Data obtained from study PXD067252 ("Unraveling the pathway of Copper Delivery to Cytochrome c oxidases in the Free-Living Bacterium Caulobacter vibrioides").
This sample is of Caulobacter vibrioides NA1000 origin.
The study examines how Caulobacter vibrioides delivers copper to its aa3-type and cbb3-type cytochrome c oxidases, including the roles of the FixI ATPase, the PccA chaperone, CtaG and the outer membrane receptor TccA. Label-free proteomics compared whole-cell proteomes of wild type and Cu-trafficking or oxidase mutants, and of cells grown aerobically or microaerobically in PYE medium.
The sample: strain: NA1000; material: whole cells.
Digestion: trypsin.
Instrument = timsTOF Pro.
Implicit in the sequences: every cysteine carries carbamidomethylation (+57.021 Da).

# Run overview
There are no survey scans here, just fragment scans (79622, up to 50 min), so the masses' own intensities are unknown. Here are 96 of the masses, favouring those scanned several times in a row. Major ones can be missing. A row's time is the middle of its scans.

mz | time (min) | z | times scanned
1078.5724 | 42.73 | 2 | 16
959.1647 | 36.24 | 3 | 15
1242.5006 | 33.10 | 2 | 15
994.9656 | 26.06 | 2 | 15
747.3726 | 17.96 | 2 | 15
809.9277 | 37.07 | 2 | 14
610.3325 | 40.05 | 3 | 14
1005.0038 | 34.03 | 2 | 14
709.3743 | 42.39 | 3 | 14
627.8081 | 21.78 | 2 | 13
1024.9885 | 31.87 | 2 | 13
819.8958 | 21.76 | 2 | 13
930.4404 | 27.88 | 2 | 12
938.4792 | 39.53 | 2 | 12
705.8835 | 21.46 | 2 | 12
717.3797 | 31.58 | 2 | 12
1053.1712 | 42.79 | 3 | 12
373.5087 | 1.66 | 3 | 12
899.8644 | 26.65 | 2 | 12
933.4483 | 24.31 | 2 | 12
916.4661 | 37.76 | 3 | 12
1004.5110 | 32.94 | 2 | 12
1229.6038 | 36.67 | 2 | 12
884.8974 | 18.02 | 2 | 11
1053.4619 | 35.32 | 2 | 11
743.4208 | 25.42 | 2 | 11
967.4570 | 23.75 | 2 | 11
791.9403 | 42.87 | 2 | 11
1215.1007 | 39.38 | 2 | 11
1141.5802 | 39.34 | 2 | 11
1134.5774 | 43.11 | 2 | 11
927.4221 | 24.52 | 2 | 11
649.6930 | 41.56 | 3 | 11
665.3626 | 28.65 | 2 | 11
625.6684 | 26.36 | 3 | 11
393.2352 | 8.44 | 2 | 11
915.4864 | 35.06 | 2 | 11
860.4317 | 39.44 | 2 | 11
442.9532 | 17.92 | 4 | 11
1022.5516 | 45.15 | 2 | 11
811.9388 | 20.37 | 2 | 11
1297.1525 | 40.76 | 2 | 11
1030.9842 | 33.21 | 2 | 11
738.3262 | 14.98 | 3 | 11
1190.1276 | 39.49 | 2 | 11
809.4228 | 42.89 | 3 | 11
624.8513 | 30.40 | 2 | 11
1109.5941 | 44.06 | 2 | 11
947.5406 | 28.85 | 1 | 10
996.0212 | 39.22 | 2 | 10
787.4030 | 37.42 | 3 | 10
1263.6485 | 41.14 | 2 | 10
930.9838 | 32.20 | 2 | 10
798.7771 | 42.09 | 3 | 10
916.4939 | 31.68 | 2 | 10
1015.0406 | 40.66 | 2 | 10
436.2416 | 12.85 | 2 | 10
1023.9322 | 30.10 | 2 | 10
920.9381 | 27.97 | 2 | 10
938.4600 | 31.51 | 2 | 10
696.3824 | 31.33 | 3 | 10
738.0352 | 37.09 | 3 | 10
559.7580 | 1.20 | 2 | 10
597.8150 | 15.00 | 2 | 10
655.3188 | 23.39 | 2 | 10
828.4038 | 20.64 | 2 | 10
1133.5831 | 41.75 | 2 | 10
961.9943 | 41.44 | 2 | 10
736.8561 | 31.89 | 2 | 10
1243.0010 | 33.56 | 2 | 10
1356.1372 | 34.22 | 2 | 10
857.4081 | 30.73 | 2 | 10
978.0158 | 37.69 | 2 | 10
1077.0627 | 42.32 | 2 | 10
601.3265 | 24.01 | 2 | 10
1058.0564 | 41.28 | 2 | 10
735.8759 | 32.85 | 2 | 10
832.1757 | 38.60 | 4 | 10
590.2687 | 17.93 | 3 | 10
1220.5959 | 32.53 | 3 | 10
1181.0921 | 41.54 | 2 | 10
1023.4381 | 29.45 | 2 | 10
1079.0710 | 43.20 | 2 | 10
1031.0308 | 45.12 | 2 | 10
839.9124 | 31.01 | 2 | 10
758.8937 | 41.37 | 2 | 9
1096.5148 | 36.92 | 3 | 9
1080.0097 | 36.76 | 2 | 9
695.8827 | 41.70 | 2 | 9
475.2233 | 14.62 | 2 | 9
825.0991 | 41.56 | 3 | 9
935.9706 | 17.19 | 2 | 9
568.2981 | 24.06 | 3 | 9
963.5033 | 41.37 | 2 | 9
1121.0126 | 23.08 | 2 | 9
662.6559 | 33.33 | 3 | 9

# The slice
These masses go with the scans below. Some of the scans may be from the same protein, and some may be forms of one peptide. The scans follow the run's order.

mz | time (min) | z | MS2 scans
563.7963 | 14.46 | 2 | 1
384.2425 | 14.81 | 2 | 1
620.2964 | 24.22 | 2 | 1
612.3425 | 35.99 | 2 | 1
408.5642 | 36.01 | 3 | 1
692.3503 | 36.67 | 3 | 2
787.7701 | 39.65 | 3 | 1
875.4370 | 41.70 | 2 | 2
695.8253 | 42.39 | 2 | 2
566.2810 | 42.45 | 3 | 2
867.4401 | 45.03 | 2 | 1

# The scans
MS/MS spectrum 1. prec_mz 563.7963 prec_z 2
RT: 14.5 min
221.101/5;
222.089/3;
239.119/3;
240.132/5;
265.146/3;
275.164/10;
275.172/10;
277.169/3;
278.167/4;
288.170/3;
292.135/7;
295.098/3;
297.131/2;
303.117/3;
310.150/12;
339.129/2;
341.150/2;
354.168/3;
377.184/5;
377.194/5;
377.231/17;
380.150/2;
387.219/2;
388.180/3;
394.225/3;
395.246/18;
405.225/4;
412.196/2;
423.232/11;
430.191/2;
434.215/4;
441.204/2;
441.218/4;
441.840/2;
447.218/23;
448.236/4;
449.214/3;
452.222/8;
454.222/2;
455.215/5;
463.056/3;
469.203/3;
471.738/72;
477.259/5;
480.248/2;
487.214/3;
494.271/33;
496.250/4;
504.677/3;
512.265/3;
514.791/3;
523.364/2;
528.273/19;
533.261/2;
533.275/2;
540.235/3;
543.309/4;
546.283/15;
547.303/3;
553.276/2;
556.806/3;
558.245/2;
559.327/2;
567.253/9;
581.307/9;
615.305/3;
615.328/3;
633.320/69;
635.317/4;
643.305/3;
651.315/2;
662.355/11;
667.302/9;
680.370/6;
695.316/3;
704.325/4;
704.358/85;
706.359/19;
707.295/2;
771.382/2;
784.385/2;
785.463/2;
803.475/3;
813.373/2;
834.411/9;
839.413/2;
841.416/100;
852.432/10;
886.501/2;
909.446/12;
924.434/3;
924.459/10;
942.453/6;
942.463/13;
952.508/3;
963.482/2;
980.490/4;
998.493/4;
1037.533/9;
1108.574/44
Marked peaks: 275.172 [y3], 310.150 [int(THA)], 405.225 [b4-18], 423.232 [b4], 430.191 [y5-17], 447.218 [y5], 471.738 [y10^2+], 494.271 [b5], 528.273 [y11^2+], 546.283 [y6], 581.307 [b6], 615.305 [y7-18], 633.320 [y7], 662.355 [b7-18], 680.370 [b7], 704.358 [y8], 834.411 [b9-18], 841.416 [y9], 852.432 [b9], 909.446 [b10], 924.459 [y10-18], 942.463 [y10], 980.490 [b11], 1037.533 [y11-18]
Rank 1: ALTHASVGDGAK
Assignment confidence: high, 99%
Source protein: Ribonuclease 3 (rnc, B8H627)

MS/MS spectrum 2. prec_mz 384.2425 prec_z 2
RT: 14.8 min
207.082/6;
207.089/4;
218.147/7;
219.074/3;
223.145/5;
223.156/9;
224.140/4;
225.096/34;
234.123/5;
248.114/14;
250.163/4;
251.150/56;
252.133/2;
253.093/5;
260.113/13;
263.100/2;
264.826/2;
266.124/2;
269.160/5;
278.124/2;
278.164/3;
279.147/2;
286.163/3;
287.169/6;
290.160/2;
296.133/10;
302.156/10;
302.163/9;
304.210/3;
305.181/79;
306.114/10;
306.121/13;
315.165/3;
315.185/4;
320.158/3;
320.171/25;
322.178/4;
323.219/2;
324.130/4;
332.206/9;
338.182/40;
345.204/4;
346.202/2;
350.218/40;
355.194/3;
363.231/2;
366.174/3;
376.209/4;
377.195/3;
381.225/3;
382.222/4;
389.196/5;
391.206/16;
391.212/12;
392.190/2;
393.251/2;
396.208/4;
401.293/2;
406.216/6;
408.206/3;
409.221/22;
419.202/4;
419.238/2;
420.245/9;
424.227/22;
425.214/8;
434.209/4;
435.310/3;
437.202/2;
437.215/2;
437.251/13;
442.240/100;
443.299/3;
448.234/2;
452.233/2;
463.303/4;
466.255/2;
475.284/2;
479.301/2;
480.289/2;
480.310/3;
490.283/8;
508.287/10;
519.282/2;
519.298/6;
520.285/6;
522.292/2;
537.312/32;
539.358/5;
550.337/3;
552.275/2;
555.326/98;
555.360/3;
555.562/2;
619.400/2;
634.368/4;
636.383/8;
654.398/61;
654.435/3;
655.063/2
Marked peaks: 218.147 [y2], 223.156 [int(LH-28)], 251.150 [int(LH)], 269.160 [y5-18^2+], 278.124 [int(HSA-18)], 278.164 [y5^2+], 287.169 [y3-18], 296.133 [int(HSA)], 305.181 [y3], 320.171 [int(LHS-18)], 338.182 [int(LHS)], 350.218 [int(VLH)], 409.221 [int(LHSA)], 424.227 [y4-18], 425.214 [y4-17], 435.310 [a4], 437.251 [int(VLHS)], 442.240 [y4], 463.303 [b4], 537.312 [y5-18], 550.337 [b5], 555.326 [y5], 636.383 [y6-18], 654.398 [y6]
Rank 1: LVLHSAK
Assignment confidence: high, 99%
Source protein: Maleylpyruvate isomerase (CCNA_03683, A0A0H3CFM6)

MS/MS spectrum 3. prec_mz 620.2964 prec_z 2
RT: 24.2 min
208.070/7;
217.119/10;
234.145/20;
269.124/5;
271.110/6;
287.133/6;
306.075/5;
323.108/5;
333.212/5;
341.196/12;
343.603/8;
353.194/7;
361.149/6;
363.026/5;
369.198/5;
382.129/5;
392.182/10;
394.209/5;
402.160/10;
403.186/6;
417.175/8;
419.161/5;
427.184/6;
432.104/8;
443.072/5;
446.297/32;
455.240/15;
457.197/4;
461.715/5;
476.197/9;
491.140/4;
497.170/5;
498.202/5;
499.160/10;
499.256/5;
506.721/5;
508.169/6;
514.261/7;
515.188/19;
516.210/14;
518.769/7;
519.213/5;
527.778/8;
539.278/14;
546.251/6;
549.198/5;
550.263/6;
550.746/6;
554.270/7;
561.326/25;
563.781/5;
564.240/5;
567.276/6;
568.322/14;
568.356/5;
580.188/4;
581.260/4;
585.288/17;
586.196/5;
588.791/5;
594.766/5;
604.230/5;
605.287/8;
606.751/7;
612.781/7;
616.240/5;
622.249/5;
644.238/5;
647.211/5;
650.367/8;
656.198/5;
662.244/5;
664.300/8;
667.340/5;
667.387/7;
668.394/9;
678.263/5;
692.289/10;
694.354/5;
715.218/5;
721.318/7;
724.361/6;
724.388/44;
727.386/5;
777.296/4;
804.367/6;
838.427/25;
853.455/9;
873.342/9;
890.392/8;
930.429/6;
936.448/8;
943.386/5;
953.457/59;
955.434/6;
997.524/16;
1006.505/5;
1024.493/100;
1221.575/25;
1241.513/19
Marked peaks: 217.119 [y2-17], 234.145 [y2], 269.124 [b3-18], 287.133 [b3], 333.212 [y3], 392.182 [int(YDL)], 402.160 [b4], 446.297 [y4], 498.202 [b5-18], 508.169 [int(DNYD)], 516.210 [b5], 554.270 [y10-18^2+], 561.326 [y5], 662.244 [b6-17], 724.388 [y6], 838.427 [y7], 936.448 [y8-17], 953.457 [y8], 1024.493 [y9]
Rank 1: NTADNYDLVSK
Assignment confidence: high, 99%
Source protein: TonB-dependent receptor (CCNA_02895, A0A0H3CBQ7)

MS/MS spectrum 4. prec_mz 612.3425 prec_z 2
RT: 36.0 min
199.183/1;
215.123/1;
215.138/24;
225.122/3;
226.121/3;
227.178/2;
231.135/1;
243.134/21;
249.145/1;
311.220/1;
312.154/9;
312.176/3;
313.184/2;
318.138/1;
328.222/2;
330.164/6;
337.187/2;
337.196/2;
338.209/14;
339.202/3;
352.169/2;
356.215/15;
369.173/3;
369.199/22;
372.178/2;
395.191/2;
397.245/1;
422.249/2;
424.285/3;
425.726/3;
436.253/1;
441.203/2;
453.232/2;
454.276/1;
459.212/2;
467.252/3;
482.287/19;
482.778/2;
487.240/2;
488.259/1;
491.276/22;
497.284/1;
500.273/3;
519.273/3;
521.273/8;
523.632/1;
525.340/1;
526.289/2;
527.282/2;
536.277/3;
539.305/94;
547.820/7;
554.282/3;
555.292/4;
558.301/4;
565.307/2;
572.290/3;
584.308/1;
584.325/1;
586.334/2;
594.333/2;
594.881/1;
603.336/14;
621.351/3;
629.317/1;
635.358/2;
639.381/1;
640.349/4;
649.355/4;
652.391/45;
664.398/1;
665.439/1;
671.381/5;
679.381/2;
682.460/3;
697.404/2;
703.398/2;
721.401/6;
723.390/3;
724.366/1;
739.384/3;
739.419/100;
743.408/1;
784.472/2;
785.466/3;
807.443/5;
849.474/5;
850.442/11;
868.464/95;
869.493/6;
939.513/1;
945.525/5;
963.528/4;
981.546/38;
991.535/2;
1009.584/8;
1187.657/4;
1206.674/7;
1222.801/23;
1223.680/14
Marked peaks: 215.138 [a2], 225.122 [b2-18], 243.134 [b2], 312.154 [int(LES-18)], 312.176 [y2], 328.222 [a3], 330.164 [int(LES)], 338.209 [b3-18], 352.169 [y3-17], 356.215 [b3], 369.199 [y3], 425.726 [y8-18^2+], 467.252 [b4-18], 482.287 [y4], 491.276 [y9^2+], 539.305 [y5], 547.820 [y10^2+], 554.282 [b5-18], 572.290 [b5], 603.336 [precursor-18^2+], 635.358 [y6-17], 652.391 [y6], 721.401 [y7-18], 739.419 [y7], 850.442 [y8-18], 868.464 [y8], 963.528 [y9-18], 981.546 [y9], 1223.680 [precursor]
Rank 1: ELLESLGLGHR
Assignment confidence: high, 99%
Source protein: Lipoprotein-releasing system ATP-binding protein LolD 2 (lolD2, Q9A6Z7)
Likely co-fragmented peptide: TLPQLIGGATPR, charge 2, m/z 612.36; its peaks: 558.301 [y6], 671.381 [y7], 784.472 [y8], 1009.584 [y10]

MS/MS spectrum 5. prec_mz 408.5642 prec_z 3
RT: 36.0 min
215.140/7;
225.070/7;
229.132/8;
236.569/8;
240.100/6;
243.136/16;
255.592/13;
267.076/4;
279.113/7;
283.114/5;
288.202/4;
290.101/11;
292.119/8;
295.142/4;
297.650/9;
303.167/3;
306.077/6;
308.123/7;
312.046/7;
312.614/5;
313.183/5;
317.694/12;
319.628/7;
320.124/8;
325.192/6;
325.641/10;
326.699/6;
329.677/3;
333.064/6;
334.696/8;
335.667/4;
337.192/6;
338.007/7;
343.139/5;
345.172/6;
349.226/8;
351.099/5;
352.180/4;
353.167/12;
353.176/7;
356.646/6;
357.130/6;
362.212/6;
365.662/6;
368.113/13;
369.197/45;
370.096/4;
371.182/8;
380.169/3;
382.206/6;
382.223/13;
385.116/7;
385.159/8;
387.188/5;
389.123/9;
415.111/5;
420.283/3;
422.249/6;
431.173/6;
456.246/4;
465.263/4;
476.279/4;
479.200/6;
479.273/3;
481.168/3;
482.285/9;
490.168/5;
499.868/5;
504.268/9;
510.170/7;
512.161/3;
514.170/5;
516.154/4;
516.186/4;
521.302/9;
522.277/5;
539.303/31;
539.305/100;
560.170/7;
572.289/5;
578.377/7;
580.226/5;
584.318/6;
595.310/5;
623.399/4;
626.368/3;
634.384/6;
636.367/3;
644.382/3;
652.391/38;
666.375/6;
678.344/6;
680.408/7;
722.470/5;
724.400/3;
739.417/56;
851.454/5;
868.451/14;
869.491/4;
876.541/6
Same neutral mass as scan 4, in a different charge state and at about the same time. The peaks in common include that scan's b2, b5, y3, y4, y5, y6, y7 and y8.
Marked peaks: 215.140 [a2], 243.136 [b2], 326.699 [y6^2+], 369.197 [y3], 387.188 [int(ESLG)], 465.263 [y4-17], 482.285 [y4], 522.277 [y5-17], 539.305 [y5], 572.289 [b5], 652.391 [y6], 724.400 [b7-18], 739.417 [y7], 851.454 [y8-17], 868.451 [y8]
Rank 1: ELLESLGLGHR
Assignment confidence: high, 99%
Source protein: Lipoprotein-releasing system ATP-binding protein LolD 2 (lolD2, Q9A6Z7)

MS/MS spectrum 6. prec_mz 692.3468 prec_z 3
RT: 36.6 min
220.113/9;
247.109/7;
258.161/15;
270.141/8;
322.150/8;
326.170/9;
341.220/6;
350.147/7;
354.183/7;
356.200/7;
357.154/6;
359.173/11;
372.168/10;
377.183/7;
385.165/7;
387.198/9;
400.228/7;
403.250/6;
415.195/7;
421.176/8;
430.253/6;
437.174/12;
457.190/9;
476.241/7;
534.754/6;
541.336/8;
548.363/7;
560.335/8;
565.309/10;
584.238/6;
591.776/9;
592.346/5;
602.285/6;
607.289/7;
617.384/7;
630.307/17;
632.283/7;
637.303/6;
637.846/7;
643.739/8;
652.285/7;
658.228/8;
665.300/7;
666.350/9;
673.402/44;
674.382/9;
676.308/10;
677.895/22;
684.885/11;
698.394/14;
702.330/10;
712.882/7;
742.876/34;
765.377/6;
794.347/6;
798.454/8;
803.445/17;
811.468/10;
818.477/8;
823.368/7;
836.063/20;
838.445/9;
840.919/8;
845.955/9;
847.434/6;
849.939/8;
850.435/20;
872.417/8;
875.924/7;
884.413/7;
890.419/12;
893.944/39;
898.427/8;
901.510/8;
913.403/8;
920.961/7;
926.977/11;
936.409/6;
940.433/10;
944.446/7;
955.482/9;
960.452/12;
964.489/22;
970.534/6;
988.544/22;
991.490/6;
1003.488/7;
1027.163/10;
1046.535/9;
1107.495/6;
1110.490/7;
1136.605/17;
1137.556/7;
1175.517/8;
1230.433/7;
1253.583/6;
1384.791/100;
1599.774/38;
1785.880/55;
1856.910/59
Marked peaks: 350.147 [int(PDH)], 359.173 [b4-18], 372.168 [int(HFS)], 377.183 [b4], 476.241 [b5], 637.303 [b12^2+], 673.402 [y7], 742.876 [y14^2+], 840.919 [y16-18^2+], 849.939 [y16^2+], 901.510 [y9], 940.433 [b9], 955.482 [y19-18^2+], 964.489 [y19^2+], 970.534 [y10-18], 988.544 [y10], 1599.774 [y15], 1785.880 [y17], 1856.910 [y18]
Rank 1: FAASVDPDHFSVEGSGVVVR
Assignment confidence: high, 99%
Source protein: TonB-dependent receptor (CCNA_02895, A0A0H3CBQ7)

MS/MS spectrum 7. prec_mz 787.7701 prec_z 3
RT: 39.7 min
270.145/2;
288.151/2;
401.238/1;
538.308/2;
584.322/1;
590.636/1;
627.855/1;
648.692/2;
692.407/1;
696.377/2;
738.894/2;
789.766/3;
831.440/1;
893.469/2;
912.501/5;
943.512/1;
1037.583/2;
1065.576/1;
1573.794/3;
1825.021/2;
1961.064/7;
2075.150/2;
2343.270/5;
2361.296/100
Marked peaks: 270.145 [b3-18], 288.151 [b3], 401.238 [b4], 538.308 [b5], 696.377 [b7], 738.894 [b14^2+], 912.501 [y18^2+], 1037.583 [y20^2+], 1065.576 [b21^2+], 1961.064 [y19], 2361.296 [precursor]
Rank 1: SSLLHSAGLLERPDAGLVALEGR
Assignment confidence: fairly high, 90%
Source protein: Lipoprotein-releasing system ATP-binding protein LolD 2 (lolD2, Q9A6Z7)

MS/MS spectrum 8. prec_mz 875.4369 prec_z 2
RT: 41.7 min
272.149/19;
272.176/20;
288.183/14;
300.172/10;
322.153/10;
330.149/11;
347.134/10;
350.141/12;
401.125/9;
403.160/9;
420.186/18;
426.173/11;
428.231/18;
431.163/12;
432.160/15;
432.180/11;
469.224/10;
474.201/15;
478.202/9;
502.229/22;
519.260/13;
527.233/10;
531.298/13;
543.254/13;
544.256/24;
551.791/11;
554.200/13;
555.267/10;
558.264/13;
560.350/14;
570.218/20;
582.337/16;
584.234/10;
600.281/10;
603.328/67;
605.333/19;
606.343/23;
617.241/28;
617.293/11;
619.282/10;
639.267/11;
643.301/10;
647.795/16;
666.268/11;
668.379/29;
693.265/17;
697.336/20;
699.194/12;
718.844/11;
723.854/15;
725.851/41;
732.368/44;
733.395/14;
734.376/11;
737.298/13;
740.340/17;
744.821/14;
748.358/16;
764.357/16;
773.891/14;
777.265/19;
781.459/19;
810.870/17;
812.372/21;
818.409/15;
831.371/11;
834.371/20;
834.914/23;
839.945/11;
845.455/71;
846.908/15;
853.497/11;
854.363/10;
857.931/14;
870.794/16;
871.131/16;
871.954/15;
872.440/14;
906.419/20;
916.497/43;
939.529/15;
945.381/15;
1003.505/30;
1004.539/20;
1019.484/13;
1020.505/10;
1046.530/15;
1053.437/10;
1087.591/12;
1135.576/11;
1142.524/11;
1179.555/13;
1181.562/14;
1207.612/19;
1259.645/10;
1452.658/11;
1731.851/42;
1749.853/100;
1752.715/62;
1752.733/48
Marked peaks: 272.176 [a2], 300.172 [b2], 428.231 [b3], 543.254 [b4], 600.281 [b5], 603.328 [y5], 725.851 [y13^2+], 732.368 [y6], 773.891 [y14-17^2+], 781.459 [y7-64], 834.371 [b7], 845.455 [y7], 916.497 [y8], 939.529 [y9-64], 1003.505 [y9], 1207.612 [y11], 1749.853 [precursor]
Rank 1: WIQDGFSALEPM[+15.9949]IAR
Assignment confidence: high, 99%
Source protein: Maleylpyruvate isomerase (CCNA_03683, A0A0H3CFM6)

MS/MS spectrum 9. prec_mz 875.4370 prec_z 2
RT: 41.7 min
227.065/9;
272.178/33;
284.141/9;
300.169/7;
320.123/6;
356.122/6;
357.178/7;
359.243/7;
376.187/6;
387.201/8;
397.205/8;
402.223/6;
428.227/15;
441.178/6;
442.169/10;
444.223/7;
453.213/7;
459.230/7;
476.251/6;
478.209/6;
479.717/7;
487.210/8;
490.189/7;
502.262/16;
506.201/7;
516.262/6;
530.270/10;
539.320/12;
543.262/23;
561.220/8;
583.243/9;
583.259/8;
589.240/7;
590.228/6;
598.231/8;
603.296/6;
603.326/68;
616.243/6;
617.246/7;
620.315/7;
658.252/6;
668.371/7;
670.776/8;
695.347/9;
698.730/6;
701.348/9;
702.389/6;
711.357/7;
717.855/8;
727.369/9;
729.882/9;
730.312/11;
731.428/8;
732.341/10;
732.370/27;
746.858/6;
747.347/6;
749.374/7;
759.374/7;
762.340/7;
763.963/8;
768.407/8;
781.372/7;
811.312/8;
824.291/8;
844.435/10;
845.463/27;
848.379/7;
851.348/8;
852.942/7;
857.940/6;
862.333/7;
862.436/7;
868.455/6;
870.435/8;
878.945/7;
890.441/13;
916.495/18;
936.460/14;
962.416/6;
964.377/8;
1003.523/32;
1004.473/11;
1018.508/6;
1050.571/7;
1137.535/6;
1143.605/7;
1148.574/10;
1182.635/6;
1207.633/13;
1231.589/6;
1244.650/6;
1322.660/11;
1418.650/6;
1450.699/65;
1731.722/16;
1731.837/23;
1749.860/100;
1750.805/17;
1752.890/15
Same precursor as scan 8 and at about the same time. Shared peaks include that scan's b3, b4, y5, y6, y7, y8, y9 and y11.
Marked peaks: 272.178 [a2], 300.169 [b2], 320.123 [int(DGF)], 357.178 [int(IQD)], 359.243 [y3], 428.227 [b3], 502.262 [y9^2+], 543.262 [b4], 583.259 [b5-17], 603.326 [y5], 668.371 [y6-64], 730.312 [b6-17], 732.370 [y6], 747.347 [b6], 845.463 [y7], 916.495 [y8], 1003.523 [y9], 1018.508 [b9], 1207.633 [y11], 1322.660 [y12], 1450.699 [y13], 1749.860 [precursor]
Rank 1: WIQDGFSALEPM[+15.9949]IAR
Assignment confidence: high, 99%
Source protein: Maleylpyruvate isomerase (CCNA_03683, A0A0H3CFM6)

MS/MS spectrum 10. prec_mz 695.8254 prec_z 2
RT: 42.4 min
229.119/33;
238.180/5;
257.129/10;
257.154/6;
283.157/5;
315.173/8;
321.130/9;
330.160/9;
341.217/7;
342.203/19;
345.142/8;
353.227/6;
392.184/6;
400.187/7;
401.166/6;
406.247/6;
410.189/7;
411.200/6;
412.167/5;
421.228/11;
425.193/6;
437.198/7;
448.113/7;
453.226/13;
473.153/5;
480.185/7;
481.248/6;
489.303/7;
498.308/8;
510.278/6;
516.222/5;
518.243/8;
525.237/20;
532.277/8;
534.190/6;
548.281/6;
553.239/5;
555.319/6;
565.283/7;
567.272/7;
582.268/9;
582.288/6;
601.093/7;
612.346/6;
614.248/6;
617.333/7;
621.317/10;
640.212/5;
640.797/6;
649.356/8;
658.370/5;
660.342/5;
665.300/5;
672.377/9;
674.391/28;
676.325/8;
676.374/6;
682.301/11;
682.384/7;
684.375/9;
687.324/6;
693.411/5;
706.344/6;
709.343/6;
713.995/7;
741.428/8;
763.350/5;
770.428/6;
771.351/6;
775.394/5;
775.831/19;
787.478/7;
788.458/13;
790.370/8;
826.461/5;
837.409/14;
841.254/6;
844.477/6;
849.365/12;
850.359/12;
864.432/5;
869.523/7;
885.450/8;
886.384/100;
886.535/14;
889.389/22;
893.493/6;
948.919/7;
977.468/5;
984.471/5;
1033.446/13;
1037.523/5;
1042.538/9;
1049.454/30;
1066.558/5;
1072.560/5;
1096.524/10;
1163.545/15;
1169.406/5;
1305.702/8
Marked peaks: 229.119 [b2], 342.203 [b3], 453.226 [y3], 481.248 [int(LYGF)], 516.222 [y8-18^2+], 525.237 [y8^2+], 567.272 [y4], 682.301 [y5], 687.324 [precursor-17^2+], 886.384 [y7], 1049.454 [y8]
Rank 1: VELYGFDNFMR
Assignment confidence: high, 99%
Source protein: TonB-dependent receptor (CCNA_02895, A0A0H3CBQ7)

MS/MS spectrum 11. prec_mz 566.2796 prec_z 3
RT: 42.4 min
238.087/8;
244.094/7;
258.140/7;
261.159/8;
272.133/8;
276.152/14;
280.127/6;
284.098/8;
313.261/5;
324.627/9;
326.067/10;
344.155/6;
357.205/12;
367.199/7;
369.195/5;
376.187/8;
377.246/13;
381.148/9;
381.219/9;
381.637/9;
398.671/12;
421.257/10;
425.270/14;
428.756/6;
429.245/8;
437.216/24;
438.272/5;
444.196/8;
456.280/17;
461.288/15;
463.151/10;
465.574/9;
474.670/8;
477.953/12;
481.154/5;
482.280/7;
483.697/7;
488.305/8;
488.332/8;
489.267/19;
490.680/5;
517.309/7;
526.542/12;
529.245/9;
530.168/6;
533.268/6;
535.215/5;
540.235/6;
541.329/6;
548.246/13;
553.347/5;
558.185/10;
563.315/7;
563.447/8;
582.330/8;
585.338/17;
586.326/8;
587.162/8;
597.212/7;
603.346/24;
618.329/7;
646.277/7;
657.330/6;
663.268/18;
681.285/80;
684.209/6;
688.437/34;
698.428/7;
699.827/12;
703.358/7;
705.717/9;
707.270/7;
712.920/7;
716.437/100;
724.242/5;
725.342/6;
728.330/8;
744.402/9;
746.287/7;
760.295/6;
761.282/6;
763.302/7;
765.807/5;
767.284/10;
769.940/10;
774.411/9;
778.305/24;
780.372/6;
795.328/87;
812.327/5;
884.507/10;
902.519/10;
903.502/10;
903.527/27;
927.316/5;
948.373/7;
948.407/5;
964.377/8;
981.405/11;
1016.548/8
Marked peaks: 272.133 [y2-18], 376.187 [int(FLD)], 437.216 [y3], 488.332 [b4], 529.245 [int(DLWN)], 548.246 [y4-18], 585.338 [b5-18], 586.326 [b5-17], 603.346 [b5], 663.268 [y5-18], 681.285 [y5], 688.437 [a6], 698.428 [b6-18], 716.437 [b6], 778.305 [y6-17], 795.328 [y6], 884.507 [b7-18], 902.519 [b7], 964.377 [y7-17], 981.405 [y7], 1016.548 [b8]
Rank 1: KVFLDLWNDEFDR
Assignment confidence: high, 99%
Source protein: Ribonuclease 3 (rnc, B8H627)

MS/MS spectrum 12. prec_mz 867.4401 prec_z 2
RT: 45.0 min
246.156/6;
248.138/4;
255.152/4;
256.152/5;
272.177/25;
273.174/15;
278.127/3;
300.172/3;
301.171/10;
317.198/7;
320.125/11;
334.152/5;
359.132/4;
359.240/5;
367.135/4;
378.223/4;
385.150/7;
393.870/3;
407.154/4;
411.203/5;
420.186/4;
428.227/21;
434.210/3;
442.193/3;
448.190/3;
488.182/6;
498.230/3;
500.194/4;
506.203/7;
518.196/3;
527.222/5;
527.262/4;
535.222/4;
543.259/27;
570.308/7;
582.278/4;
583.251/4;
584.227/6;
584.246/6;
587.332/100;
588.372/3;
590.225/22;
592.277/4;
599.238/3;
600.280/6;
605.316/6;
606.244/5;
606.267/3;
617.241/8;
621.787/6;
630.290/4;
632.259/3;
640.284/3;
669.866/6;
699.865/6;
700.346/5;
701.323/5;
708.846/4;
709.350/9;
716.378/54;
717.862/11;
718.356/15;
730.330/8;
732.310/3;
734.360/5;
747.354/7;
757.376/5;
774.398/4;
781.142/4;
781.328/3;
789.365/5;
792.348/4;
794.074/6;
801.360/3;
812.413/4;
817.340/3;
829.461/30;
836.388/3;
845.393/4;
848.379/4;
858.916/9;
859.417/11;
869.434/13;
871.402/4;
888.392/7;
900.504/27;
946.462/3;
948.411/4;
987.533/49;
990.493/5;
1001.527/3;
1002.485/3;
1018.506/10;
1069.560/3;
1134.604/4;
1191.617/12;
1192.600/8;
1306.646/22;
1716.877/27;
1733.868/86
Compared with scan 8, the neutral mass is about 15.99 Da lighter. The peaks in common include scan 8's b2, b3, b4 and b5. Shifted by that mass: that scan's y5 to 587.332, y6 to 716.378, y7 to 829.461, y8 to 900.504, y9 to 987.533.
Marked peaks: 246.156 [y2], 272.177 [a2], 300.172 [b2], 320.125 [int(DGF)], 359.240 [y3], 407.154 [int(DGFS)], 411.203 [b3-17], 428.227 [b3], 543.259 [b4], 570.308 [y5-17], 582.278 [b5-18], 583.251 [b5-17], 587.332 [y5], 600.280 [b5], 708.846 [y13-18^2+], 709.350 [y13-17^2+], 716.378 [y6], 717.862 [y13^2+], 730.330 [b6-17], 747.354 [b6], 774.398 [y14^2+], 817.340 [b7-17], 829.461 [y7], 858.916 [precursor-17^2+], 859.417 [precursor-17^2+ isotope], 888.392 [b8-17], 900.504 [y8], 987.533 [y9], 1018.506 [b9], 1134.604 [y10], 1191.617 [y11], 1306.646 [y12], 1733.868 [precursor]
Rank 1: WIQDGFSALEPMIAR
Assignment confidence: high, 99%
Source protein: Maleylpyruvate isomerase (CCNA_03683, A0A0H3CFM6)

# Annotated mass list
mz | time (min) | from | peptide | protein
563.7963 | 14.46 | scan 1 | ALTHASVGDGAK | rnc
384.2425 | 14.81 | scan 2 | LVLHSAK | Maleylpyruvate isomerase (A0A0H3CFM6)
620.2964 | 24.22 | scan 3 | NTADNYDLVSK | TonB-dependent receptor (A0A0H3CBQ7)
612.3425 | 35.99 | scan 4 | ELLESLGLGHR | lolD2
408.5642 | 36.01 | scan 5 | ELLESLGLGHR | lolD2
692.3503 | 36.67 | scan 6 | FAASVDPDHFSVEGSGVVVR | TonB-dependent receptor (A0A0H3CBQ7)
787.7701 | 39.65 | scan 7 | SSLLHSAGLLERPDAGLVALEGR | lolD2
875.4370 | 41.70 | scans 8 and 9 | WIQDGFSALEPM[+15.9949]IAR | Maleylpyruvate isomerase (A0A0H3CFM6)
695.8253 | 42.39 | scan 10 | VELYGFDNFMR | TonB-dependent receptor (A0A0H3CBQ7)
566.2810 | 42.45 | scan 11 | KVFLDLWNDEFDR | rnc
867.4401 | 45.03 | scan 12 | WIQDGFSALEPMIAR | Maleylpyruvate isomerase (A0A0H3CFM6)

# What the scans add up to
- Scans 1 and 11: 2 peptides of Ribonuclease 3 (rnc, B8H627). These scans cover residues 28-39 and 141-153 of its 231 residues.
- Scans 2, 8, 9 and 12: 2 peptides of Maleylpyruvate isomerase (CCNA_03683, A0A0H3CFM6). These scans cover residues 3-9 and 134-148 of its 210 residues.
- Scans 3, 6 and 10: 3 peptides of TonB-dependent receptor (CCNA_02895, A0A0H3CBQ7). These scans cover residues 107-126, 581-591 and 608-618 of its 1073 residues.
- Scans 4, 5 and 7: 2 peptides of Lipoprotein-releasing system ATP-binding protein LolD 2 (lolD2, Q9A6Z7). These scans cover residues 49-71 and 128-138 of its 228 residues.